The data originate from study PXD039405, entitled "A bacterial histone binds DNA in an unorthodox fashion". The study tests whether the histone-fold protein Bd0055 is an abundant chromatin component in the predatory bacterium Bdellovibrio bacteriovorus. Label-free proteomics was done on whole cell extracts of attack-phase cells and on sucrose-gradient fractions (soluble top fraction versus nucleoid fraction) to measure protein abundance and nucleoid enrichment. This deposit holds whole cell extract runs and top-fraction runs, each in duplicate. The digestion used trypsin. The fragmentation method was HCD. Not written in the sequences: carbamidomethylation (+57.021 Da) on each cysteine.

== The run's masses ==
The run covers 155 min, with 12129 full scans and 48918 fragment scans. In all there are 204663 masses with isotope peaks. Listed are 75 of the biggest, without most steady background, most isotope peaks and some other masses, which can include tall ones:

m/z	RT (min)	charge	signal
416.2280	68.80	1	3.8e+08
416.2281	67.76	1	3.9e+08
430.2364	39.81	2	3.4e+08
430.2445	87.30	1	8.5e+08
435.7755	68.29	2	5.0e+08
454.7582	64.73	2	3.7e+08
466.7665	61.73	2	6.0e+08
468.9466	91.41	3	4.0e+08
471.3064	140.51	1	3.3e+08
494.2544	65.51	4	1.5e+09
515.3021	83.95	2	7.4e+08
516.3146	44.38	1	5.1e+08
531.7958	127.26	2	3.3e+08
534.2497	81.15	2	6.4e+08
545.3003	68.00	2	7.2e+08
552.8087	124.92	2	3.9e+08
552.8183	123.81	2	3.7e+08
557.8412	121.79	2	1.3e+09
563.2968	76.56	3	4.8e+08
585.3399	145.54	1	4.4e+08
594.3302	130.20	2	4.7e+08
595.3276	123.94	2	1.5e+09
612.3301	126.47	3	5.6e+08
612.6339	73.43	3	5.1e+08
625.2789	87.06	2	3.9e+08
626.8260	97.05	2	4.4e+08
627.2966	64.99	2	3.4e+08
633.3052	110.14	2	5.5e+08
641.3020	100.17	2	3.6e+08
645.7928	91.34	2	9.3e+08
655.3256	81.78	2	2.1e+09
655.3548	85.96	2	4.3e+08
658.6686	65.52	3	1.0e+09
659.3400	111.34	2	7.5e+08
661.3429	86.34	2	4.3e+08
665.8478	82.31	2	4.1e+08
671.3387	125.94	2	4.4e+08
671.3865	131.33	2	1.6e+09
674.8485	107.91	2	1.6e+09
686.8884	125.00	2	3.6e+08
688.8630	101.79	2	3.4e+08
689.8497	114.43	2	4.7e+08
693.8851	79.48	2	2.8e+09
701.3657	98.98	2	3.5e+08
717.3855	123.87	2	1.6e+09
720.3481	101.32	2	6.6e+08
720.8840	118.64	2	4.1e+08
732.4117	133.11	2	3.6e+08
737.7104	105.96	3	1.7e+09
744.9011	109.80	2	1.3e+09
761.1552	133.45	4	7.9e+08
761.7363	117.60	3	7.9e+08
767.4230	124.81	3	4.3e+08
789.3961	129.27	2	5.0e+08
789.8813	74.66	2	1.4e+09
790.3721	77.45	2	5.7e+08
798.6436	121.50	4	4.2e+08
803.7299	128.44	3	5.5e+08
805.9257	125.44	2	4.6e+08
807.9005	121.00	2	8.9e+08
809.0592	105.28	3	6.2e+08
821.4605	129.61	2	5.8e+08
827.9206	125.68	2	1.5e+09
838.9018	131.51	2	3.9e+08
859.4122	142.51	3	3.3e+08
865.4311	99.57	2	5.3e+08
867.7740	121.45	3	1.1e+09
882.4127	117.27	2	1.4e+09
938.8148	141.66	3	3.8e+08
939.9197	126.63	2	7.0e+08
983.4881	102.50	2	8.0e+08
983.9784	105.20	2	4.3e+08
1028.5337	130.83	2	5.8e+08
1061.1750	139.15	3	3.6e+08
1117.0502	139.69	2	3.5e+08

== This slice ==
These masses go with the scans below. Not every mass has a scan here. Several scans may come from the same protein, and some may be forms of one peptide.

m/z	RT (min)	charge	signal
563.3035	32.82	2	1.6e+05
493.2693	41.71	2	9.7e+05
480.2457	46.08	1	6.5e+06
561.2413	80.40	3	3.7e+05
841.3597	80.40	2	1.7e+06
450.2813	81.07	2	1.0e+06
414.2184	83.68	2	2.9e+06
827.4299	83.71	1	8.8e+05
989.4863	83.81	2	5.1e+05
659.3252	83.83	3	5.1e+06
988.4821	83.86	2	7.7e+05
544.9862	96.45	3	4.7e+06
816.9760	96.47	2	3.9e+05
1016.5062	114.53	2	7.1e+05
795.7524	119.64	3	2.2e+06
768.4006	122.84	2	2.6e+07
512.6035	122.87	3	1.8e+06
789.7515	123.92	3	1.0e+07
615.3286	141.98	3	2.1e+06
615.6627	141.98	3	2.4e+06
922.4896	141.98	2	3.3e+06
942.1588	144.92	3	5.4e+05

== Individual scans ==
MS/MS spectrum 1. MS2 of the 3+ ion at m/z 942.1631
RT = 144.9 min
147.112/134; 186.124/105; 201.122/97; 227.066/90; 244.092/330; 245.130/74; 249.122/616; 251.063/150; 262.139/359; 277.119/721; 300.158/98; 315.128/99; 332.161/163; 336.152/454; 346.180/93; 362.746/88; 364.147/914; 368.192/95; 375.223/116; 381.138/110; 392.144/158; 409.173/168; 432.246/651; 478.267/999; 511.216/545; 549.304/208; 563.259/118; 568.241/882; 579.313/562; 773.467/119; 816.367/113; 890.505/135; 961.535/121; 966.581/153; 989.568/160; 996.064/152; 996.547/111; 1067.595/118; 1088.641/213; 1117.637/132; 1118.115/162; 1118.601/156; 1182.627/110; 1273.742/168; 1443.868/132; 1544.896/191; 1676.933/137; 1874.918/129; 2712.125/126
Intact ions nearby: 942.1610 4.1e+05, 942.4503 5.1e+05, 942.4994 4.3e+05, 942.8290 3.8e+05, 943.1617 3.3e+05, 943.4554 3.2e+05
Top candidate: no reliable match

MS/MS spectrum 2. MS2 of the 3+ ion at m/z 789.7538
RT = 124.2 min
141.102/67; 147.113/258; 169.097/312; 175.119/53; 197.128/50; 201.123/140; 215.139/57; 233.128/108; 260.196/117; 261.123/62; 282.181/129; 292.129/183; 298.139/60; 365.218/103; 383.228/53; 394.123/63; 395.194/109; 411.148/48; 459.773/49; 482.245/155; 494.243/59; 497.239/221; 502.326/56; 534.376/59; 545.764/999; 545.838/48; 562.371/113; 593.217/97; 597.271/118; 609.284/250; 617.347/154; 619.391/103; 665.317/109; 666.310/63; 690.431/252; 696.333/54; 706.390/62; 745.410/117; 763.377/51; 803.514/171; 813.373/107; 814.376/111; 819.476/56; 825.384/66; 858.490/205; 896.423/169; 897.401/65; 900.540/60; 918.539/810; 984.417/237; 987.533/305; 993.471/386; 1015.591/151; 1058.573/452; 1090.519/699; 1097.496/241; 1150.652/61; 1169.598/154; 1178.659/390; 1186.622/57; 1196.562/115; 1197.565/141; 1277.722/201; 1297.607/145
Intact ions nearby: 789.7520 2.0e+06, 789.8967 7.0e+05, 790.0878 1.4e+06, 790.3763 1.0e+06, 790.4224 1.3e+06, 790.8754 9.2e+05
Top candidate: VLVLHGAIDPYVPPAEVDGFMK
Confidence: 0.99
Source protein: Dienelactone hydrolase family protein (Bd0982, Q6MP81)
Peak assignments:
141.10 internal PA-CO
147.11 y(1)+
169.10 internal PA
197.13 internal VP
261.12 y(2)-NH3+
298.14 internal PAE
365.22 internal VPPA
395.19 internal PPAE
459.77 b(9)++
482.25 y(4)+
497.24 y(9)++
534.38 a(5)+
545.76 y(10)++
562.37 b(5)+
597.27 y(5)+
609.28 internal PPAEVD
619.39 b(6)+
690.43 b(7)+
696.33 y(6)+
803.51 b(8)+
825.38 y(7)+
896.42 y(8)+
900.54 b(9)-H2O+
918.54 b(9)+
993.47 y(9)+
1015.59 b(10)+
1090.52 y(10)+
1178.66 b(11)+
1277.72 b(12)+

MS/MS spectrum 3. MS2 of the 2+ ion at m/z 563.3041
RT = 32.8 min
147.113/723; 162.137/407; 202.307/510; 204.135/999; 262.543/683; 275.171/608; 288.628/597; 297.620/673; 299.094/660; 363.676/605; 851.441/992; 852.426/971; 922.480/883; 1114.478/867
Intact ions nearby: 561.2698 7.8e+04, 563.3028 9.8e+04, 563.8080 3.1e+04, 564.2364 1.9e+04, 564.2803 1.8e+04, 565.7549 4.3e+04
Top candidate: GVRPGSPAEAGK
Confidence: 0.90
Source protein: Dienelactone hydrolase family protein (Bd0982, Q6MP81)
Peak assignments:
147.11 y(1)+
204.14 y(2)+
275.17 y(3)+
851.44 b(9)+
922.48 b(10)+

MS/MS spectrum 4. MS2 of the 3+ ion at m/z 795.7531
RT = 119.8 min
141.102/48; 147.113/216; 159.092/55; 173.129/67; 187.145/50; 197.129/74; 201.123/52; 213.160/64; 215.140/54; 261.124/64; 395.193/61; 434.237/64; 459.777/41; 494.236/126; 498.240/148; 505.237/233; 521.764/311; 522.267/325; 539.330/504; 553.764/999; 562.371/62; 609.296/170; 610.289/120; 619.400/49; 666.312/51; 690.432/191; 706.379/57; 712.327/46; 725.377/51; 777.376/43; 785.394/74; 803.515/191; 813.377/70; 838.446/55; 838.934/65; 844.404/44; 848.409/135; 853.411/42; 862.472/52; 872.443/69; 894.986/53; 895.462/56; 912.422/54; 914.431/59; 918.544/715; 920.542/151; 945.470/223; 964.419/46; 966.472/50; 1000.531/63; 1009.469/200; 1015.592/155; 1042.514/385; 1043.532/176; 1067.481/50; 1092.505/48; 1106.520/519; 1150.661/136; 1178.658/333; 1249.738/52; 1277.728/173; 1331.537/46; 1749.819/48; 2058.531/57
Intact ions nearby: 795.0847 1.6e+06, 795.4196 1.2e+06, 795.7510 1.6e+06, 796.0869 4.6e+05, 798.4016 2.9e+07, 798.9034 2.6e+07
Top candidate: VLVLHGAIDPYVPPAEVDGFM(ox)K picked at isotope +2
Confidence: 0.99
Source protein: Dienelactone hydrolase family protein (Bd0982, Q6MP81)
Peak assignments:
147.11 y(1)+
197.13 internal VP
213.16 b(2)+
261.12 internal PY
395.19 internal PPAE
434.24 y(4)-CH4SO+
459.78 b(9)++
498.24 y(4)+
505.24 y(9)++
521.76 y(10)-CH4SO++
522.27 y(10)-CH4SO++ M+1
553.76 y(10)++
562.37 b(5)+
619.40 b(6)+
690.43 b(7)+
712.33 y(6)+
777.38 y(7)-CH4SO+
803.52 b(8)+
912.42 y(8)+
918.54 b(9)+
945.47 y(9)-CH4SO+
1009.47 y(9)+
1015.59 b(10)+
1106.52 y(10)+
1150.66 a(11)+
1178.66 b(11)+
1249.74 a(12)+
1277.73 b(12)+

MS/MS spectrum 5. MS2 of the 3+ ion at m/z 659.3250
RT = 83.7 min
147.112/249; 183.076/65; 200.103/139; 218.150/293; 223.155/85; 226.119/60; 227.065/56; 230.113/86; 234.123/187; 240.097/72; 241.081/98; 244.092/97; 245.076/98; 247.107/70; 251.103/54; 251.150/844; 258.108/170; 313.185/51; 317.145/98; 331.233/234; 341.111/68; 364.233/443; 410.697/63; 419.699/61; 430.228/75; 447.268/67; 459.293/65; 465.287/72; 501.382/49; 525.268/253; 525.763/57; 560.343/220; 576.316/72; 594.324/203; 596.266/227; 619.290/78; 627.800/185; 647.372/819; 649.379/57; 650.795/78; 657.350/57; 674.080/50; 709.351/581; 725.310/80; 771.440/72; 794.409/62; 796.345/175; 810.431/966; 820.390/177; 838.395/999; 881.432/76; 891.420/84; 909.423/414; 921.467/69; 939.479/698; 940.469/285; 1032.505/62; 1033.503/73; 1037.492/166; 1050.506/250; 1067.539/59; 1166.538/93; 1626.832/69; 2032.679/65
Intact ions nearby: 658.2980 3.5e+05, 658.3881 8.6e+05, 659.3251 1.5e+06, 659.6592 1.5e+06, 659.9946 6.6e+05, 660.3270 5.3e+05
Top candidate: LHITEDEAQEYSTQLAK
Confidence: 0.99
Source protein: Aspartyl/glutamyl-tRNA(Asn/Gln) amidotransferase subunit C (gatC, Q6MRL8)
Peak assignments:
147.11 y(1)+
200.10 internal AQ
218.15 y(2)+
223.16 a(2)+
227.07 internal ED-H2O
230.11 internal TQ
240.10 internal QE-H2O
245.08 internal ED
251.10 internal YS
251.15 b(2)+
258.11 internal QE
313.19 internal QLA
317.15 internal STQ
331.23 y(3)+
364.23 b(3)+
410.70 b(7)-H2O++
419.70 b(7)++
430.23 internal STQL
447.27 b(4)-H2O+
459.29 y(4)+
465.29 b(4)+
525.27 y(9)-H2O++
525.76 y(9)-NH3++
560.34 y(5)+
576.32 b(5)-H2O+
594.32 b(5)+
647.37 y(6)+
709.35 b(6)+
810.43 y(7)+
820.39 b(7)-H2O+
838.40 b(7)+
881.43 a(8)+
891.42 b(8)-H2O+
909.42 b(8)+
921.47 y(8)-H2O+
939.48 y(8)+
1037.49 b(9)+
1050.51 y(9)-NH3+
1067.54 y(9)+
1166.54 b(10)+

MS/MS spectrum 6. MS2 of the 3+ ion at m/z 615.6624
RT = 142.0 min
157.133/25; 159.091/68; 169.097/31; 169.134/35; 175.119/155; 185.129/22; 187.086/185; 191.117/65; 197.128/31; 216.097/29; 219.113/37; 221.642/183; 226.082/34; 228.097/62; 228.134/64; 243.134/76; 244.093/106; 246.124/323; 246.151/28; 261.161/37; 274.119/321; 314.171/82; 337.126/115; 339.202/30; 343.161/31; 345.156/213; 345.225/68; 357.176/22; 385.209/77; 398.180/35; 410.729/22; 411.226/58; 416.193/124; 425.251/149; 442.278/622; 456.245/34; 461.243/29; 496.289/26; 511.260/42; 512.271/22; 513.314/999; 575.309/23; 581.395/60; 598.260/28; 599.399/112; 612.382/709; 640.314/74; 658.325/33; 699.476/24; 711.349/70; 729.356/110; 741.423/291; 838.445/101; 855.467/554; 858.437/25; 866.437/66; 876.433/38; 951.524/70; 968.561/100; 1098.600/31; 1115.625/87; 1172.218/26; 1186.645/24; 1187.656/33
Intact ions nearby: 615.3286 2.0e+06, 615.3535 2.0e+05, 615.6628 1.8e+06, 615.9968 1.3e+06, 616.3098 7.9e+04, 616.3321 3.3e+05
Top candidate: SWAALEAFLNEVAPVAR picked at isotope +1
Confidence: 0.99
Source protein: Dienelactone hydrolase family protein (Bd0982, Q6MP81)
Peak assignments:
157.13 internal AL-CO
159.09 immonium W
169.10 internal AP
169.13 internal PV-CO
175.12 y(1)+
185.13 internal AL
191.12 internal AF-CO
197.13 internal PV
216.10 internal NE-CO
219.11 internal AF
221.64 y(4)++
226.08 internal NE-H2O
228.13 internal LN
243.13 internal LE
244.09 internal NE
246.12 a(2)+
261.16 internal FL
274.12 b(2)+
314.17 internal ALE
339.20 internal APVA
343.16 internal NEV
345.16 b(3)+
345.23 y(3)+
357.18 internal LNE
385.21 internal AALE
398.18 b(4)-H2O+
416.19 b(4)+
425.25 y(4)-NH3+
442.28 y(4)+
456.25 internal LNEV
461.24 internal LEAF
496.29 y(5)-NH3+
511.26 b(5)-H2O+
513.31 y(5)+
612.38 y(6)+
640.31 b(6)-H2O+
658.33 b(6)+
711.35 b(7)-H2O+
729.36 b(7)+
741.42 y(7)+
838.45 y(8)-NH3+
855.47 y(8)+
876.43 b(8)+
951.52 y(9)-NH3+
968.56 y(9)+
1098.60 y(10)-NH3+
1115.63 y(10)+
1186.65 y(11)+
1187.66 y(11)+ M+1

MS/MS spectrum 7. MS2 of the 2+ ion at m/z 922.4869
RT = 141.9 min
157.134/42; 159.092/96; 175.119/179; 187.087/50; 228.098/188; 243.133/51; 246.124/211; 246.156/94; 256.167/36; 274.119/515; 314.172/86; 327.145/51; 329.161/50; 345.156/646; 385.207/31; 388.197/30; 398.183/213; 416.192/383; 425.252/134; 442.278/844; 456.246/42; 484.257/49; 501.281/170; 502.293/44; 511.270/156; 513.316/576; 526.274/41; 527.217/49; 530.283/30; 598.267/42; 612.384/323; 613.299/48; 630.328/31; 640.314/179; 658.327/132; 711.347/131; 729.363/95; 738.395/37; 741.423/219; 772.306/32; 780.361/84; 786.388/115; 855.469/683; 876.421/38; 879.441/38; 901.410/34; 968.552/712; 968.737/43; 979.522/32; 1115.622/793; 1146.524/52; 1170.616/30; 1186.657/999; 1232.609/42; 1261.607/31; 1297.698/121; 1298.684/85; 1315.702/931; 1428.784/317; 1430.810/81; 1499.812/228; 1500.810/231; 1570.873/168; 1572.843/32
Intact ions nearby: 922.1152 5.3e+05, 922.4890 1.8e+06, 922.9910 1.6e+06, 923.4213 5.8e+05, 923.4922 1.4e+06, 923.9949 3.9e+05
Top candidate: SWAALEAFLNEVAPVAR
Confidence: 0.99
Source protein: Dienelactone hydrolase family protein (Bd0982, Q6MP81)
Peak assignments:
159.09 immonium W
175.12 y(1)+
243.13 internal LE
246.12 a(2)+
246.16 y(2)+
256.17 internal AAL
274.12 b(2)+
314.17 internal ALE
327.15 b(3)-H2O+
329.16 internal WAA
345.16 b(3)+
385.21 internal AALE
388.20 a(4)+
398.18 b(4)-H2O+
416.19 b(4)+
425.25 y(4)-NH3+
442.28 y(4)+
456.25 internal LNEV
511.27 b(5)-H2O+
513.32 y(5)+
612.38 y(6)+
630.33 a(6)+
640.31 b(6)-H2O+
658.33 b(6)+
711.35 b(7)-H2O+
729.36 b(7)+
741.42 y(7)+
855.47 y(8)+
876.42 b(8)+
968.55 y(9)+
1115.62 y(10)+
1186.66 y(11)+
1232.61 b(11)+
1297.70 y(12)-H2O+
1298.68 y(12)-NH3+
1315.70 y(12)+
1428.78 y(13)+
1499.81 y(14)+
1500.81 y(14)+ M+1
1570.87 y(15)+

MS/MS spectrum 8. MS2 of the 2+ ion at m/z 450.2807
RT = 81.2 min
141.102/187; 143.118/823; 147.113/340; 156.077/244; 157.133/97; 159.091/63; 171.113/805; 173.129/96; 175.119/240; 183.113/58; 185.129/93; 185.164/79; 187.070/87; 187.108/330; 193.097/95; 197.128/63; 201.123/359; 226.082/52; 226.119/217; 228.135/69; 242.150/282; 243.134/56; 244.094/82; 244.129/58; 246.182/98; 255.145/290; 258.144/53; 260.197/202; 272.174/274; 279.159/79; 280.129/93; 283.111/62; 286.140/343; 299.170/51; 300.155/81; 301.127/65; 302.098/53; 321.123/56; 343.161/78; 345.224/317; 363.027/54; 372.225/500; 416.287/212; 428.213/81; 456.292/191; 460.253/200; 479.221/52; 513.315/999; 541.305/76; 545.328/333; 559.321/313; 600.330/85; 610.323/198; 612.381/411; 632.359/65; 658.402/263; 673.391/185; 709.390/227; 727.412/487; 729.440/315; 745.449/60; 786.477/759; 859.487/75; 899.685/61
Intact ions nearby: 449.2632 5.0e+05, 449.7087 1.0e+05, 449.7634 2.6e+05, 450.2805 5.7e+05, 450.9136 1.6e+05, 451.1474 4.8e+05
Top candidate: LGAIEGIVK
Confidence: 0.99
Source protein: Putative secreted protein (Bd3024, Q6MIX1)
Peak assignments:
143.12 a(2)+
147.11 y(1)+
171.11 b(2)+
242.15 b(3)+
246.18 y(2)+
300.16 internal IEG
416.29 y(4)+
541.31 b(6)+
545.33 y(5)+
786.48 y(8)+
Probable second peptide in the scan: GIDVGAIPR, charge 2, m/z 449.26; its peaks: y(1)+ 175.12, y(2)+ 272.17, b(3)+ 286.14, y(4)+ 456.29, y(5)+ 513.32, y(6)+ 612.38, y(7)+ 727.41

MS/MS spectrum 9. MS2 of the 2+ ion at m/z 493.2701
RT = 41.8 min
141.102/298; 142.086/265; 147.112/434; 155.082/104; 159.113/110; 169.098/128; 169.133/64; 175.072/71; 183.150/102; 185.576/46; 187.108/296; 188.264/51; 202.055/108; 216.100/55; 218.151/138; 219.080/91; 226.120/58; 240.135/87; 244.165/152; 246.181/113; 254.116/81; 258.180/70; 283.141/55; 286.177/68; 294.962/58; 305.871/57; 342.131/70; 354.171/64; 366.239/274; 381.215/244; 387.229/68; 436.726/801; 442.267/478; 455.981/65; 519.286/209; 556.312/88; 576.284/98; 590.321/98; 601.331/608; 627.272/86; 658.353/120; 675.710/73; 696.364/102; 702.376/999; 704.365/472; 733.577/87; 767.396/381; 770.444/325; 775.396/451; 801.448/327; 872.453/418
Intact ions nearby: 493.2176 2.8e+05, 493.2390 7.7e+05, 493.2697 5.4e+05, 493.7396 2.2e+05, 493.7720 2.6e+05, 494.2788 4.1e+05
Top candidate: IPANASGEVK
Confidence: 0.99
Source protein: Putative secreted protein (Bd3024, Q6MIX1)
Peak assignments:
147.11 y(1)+
183.15 a(2)+
216.10 internal ASG
246.18 y(2)+
283.14 internal PAN
436.73 y(9)++
519.29 y(5)+
590.32 y(6)+
704.37 y(7)+
775.40 y(8)+
872.45 y(9)+

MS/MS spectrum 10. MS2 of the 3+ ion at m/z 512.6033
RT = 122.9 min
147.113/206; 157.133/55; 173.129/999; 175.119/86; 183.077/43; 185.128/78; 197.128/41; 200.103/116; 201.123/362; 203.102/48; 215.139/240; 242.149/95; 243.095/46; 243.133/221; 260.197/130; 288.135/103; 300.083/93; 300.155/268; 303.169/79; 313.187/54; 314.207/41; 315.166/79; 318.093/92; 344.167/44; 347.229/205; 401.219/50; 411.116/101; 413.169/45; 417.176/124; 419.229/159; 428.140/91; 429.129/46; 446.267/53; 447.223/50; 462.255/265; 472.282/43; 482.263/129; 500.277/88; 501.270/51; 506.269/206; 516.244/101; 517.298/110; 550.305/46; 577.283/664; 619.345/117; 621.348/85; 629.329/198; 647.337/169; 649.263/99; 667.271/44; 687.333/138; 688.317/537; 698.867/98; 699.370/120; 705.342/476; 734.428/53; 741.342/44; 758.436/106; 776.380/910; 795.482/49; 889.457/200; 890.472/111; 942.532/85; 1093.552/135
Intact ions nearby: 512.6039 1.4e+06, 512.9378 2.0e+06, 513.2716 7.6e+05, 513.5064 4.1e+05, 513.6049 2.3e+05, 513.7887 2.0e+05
Top candidate: TVLEGFLAQDDSLK
Confidence: 0.99
Source protein: Dienelactone hydrolase family protein (Bd0982, Q6MP81)
Peak assignments:
147.11 y(1)+
157.13 internal LA-CO
173.13 a(2)+
185.13 internal LA
200.10 internal AQ
201.12 b(2)+
215.14 internal LE-CO
243.13 internal LE
260.20 y(2)+
300.08 internal DDS-H2O
300.16 internal LEG
313.19 internal LAQ
314.21 b(3)+
318.09 internal DDS
344.17 y(6)-H2O++
347.23 y(3)+
447.22 internal LEGF
462.26 y(4)+
482.26 b(5)-H2O+
500.28 b(5)+
577.28 y(5)+
619.35 a(6)+
629.33 b(6)-H2O+
647.34 b(6)+
687.33 y(6)-H2O+
688.32 y(6)-NH3+
705.34 y(6)+
776.38 y(7)+
889.46 y(8)+
1093.55 y(10)+

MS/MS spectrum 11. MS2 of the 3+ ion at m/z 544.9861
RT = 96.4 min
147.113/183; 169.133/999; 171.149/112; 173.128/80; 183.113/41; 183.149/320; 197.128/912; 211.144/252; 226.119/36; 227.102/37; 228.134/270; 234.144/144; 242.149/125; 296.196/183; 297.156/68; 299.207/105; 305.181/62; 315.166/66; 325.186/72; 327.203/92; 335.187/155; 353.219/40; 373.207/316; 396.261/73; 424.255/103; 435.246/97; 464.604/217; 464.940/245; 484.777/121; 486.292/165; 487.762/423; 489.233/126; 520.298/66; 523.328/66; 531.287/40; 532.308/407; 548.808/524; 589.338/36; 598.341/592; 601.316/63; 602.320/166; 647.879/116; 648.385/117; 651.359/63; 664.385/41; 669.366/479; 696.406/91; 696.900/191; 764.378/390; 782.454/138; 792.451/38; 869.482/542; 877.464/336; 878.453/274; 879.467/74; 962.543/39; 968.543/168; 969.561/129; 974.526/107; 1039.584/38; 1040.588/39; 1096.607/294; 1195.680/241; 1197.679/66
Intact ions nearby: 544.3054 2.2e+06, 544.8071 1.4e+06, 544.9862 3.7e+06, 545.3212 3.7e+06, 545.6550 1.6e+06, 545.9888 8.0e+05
Top candidate: AGLPVVGAVSIHGGLASK
Confidence: 0.99
Source protein: Dienelactone hydrolase family protein (Bd0982, Q6MP81)
Peak assignments:
147.11 y(1)+
228.13 internal VGA
234.14 y(2)+
242.15 b(3)+
296.20 internal PVV
305.18 y(3)+
315.17 internal GAVS
327.20 internal VVGA
335.19 y(7)++
353.22 internal PVVG
424.26 internal PVVGA
435.25 y(9)++
464.60 y(15)+++
464.94 y(15)+++ M+1
484.78 y(10)++
520.30 y(11)++
532.31 y(6)+
548.81 y(12)++
589.34 y(13)-H2O++
598.34 y(13)++
647.88 y(14)++
648.39 y(14)++ M+1
651.36 y(7)-H2O+
669.37 y(7)+
696.41 y(15)++
782.45 y(8)+
869.48 y(9)+
968.54 y(10)+
1039.58 y(11)+
1040.59 y(11)+ M+1
1096.61 y(12)+
1195.68 y(13)+
1197.68 b(14)-H2O+
Probable second peptide in the scan: LPLYDLPEK, charge 2, m/z 544.31; its peaks: b(2)+ 211.14, y(3)+ 373.21, y(4)+ 486.29, y(5)+ 601.32, b(5)+ 602.32, y(6)+ 764.38, y(7)+ 877.46

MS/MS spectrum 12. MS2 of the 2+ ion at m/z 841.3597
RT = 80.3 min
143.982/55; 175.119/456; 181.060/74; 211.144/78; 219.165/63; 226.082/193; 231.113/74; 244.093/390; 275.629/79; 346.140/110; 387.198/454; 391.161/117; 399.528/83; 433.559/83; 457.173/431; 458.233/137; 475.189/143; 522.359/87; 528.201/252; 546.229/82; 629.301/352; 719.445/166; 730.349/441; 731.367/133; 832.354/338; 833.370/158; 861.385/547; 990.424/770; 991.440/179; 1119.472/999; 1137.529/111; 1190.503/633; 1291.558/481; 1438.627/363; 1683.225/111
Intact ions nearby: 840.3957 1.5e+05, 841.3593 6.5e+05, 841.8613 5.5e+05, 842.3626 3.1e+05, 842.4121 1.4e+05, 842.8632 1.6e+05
Top candidate: QDFTAEEMTGNAPDR
Confidence: 0.99
Source protein: Aspartyl/glutamyl-tRNA(Asn/Gln) amidotransferase subunit C (gatC, Q6MRL8)
Peak assignments:
175.12 y(1)+
226.08 b(2)-H2O+
244.09 b(2)+
387.20 y(3)+
391.16 b(3)+
458.23 y(4)+
629.30 y(6)+
730.35 y(7)+
832.35 parent-H2O++
861.39 y(8)+
990.42 y(9)+
1119.47 y(10)+
1190.50 y(11)+
1291.56 y(12)+
1438.63 y(13)+

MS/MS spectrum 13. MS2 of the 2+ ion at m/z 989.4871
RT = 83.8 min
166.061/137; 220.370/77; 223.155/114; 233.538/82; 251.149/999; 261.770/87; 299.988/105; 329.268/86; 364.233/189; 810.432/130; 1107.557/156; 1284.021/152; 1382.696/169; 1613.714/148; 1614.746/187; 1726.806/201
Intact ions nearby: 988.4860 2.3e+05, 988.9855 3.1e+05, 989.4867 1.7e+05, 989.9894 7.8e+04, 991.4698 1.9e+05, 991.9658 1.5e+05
Top candidate: LHITEDEAQEYSTQLAK picked at isotope +2
Confidence: 0.55
Source protein: Aspartyl/glutamyl-tRNA(Asn/Gln) amidotransferase subunit C (gatC, Q6MRL8), if the peptide is right
Peak assignments:
223.16 a(2)+
251.15 b(2)+
364.23 b(3)+
810.43 y(7)+

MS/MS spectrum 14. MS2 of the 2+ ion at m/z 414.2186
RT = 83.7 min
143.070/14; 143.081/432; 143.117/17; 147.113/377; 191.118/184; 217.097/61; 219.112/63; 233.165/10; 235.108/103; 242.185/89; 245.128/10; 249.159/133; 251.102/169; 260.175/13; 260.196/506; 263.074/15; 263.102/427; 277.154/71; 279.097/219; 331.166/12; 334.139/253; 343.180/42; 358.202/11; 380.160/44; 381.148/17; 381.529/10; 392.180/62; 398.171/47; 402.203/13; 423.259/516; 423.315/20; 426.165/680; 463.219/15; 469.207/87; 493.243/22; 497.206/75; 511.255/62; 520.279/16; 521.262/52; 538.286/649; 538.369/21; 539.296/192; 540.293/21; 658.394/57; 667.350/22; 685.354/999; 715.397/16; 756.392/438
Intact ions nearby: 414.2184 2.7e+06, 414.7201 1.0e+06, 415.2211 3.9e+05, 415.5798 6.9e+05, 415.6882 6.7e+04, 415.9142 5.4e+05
Top candidate: AAFDYLK
Confidence: 0.99
Source protein: Dienelactone hydrolase family protein (Bd0982, Q6MP81)
Peak assignments:
143.08 b(2)+
147.11 y(1)+
191.12 internal AF-CO
219.11 internal AF
235.11 internal FD-CO
242.19 y(2)-H2O+
249.16 internal YL-CO
251.10 internal DY-CO
260.20 y(2)+
263.10 internal FD
277.15 internal YL
279.10 internal DY
334.14 internal AFD
343.18 y(5)++
392.18 internal DYL
423.26 y(3)+
426.17 internal FDY
497.21 internal AFDY
520.28 y(4)-H2O+
521.26 y(4)-NH3+
538.29 y(4)+
667.35 y(5)-H2O+
685.35 y(5)+
756.39 y(6)+

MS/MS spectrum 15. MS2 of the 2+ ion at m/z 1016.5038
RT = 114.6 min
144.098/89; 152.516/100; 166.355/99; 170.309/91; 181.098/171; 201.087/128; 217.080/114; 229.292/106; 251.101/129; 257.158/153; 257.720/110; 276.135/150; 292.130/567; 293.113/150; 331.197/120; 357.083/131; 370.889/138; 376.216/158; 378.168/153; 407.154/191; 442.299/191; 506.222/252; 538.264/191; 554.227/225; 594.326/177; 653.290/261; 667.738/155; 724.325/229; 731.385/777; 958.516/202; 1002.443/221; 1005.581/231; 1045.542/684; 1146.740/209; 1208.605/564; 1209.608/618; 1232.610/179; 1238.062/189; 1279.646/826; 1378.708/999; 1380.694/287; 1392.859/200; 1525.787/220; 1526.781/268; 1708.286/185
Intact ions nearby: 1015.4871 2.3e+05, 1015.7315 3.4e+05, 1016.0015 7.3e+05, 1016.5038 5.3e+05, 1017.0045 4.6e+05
Top candidate: VDYQFVAYSGAVHAFTQK picked at isotope +1
Confidence: 0.99
Source protein: Dienelactone hydrolase family protein (Bd0982, Q6MP81)
Peak assignments:
251.10 internal YS
276.14 internal QF
292.13 internal YQ
376.22 y(3)+
378.17 b(3)+
407.15 internal DYQ
506.22 b(4)+
538.26 internal YQFV
554.23 internal DYQF
594.33 y(5)+
653.29 b(5)+
731.39 y(6)+
958.52 y(9)+
1045.54 y(10)+
1208.61 y(11)+
1209.61 y(11)+ M+1
1279.65 y(12)+
1378.71 y(13)+
1525.79 y(14)+
1526.78 y(14)+ M+1

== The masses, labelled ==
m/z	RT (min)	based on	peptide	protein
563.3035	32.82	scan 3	GVRPGSPAEAGK	Dienelactone hydrolase family protein (Q6MP81)
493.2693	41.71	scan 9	IPANASGEVK	Putative secreted protein (Q6MIX1)
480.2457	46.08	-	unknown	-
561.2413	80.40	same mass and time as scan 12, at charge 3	QDFTAEEMTGNAPDR	gatC
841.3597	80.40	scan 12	QDFTAEEMTGNAPDR	gatC
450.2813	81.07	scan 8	LGAIEGIVK	Putative secreted protein (Q6MIX1)
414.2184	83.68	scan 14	AAFDYLK	Dienelactone hydrolase family protein (Q6MP81)
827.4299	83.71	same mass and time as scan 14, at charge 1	AAFDYLK	Dienelactone hydrolase family protein (Q6MP81)
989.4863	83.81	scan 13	LHITEDEAQEYSTQLAK picked at isotope +2 (uncertain)	gatC, if the peptide is right
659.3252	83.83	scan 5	LHITEDEAQEYSTQLAK	gatC
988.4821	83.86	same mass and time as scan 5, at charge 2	LHITEDEAQEYSTQLAK	gatC
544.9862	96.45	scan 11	AGLPVVGAVSIHGGLASK	Dienelactone hydrolase family protein (Q6MP81)
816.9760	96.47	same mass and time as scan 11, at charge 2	AGLPVVGAVSIHGGLASK	Dienelactone hydrolase family protein (Q6MP81)
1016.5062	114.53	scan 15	VDYQFVAYSGAVHAFTQK picked at isotope +1	Dienelactone hydrolase family protein (Q6MP81)
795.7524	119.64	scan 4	VLVLHGAIDPYVPPAEVDGFM(ox)K picked at isotope +2	Dienelactone hydrolase family protein (Q6MP81)
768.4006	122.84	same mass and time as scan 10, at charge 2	TVLEGFLAQDDSLK	Dienelactone hydrolase family protein (Q6MP81)
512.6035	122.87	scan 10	TVLEGFLAQDDSLK	Dienelactone hydrolase family protein (Q6MP81)
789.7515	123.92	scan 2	VLVLHGAIDPYVPPAEVDGFMK	Dienelactone hydrolase family protein (Q6MP81)
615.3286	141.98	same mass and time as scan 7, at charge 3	SWAALEAFLNEVAPVAR	Dienelactone hydrolase family protein (Q6MP81)
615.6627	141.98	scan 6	SWAALEAFLNEVAPVAR picked at isotope +1	Dienelactone hydrolase family protein (Q6MP81)
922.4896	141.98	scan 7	SWAALEAFLNEVAPVAR	Dienelactone hydrolase family protein (Q6MP81)
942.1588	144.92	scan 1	unknown	-

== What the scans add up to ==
- Scans 2, 3, 4, 6, 7, 10, 11, 14 and 15: 7 peptides of Dienelactone hydrolase family protein (Bd0982, Q6MP81). These scans cover residues 34-47, 89-100, 118-124, 152-169, 181-202, 209-226 and 246-262 of its 262 residues.
- Scans 5 and 12: 2 peptides of Aspartyl/glutamyl-tRNA(Asn/Gln) amidotransferase subunit C (gatC, Q6MRL8). These scans cover residues 16-32 and 68-82 of its 93 residues. Scan 13 may belong here too.
- Scans 8 and 9: 2 peptides of Putative secreted protein (Bd3024, Q6MIX1). These scans cover residues 49-58 and 139-147 of its 469 residues.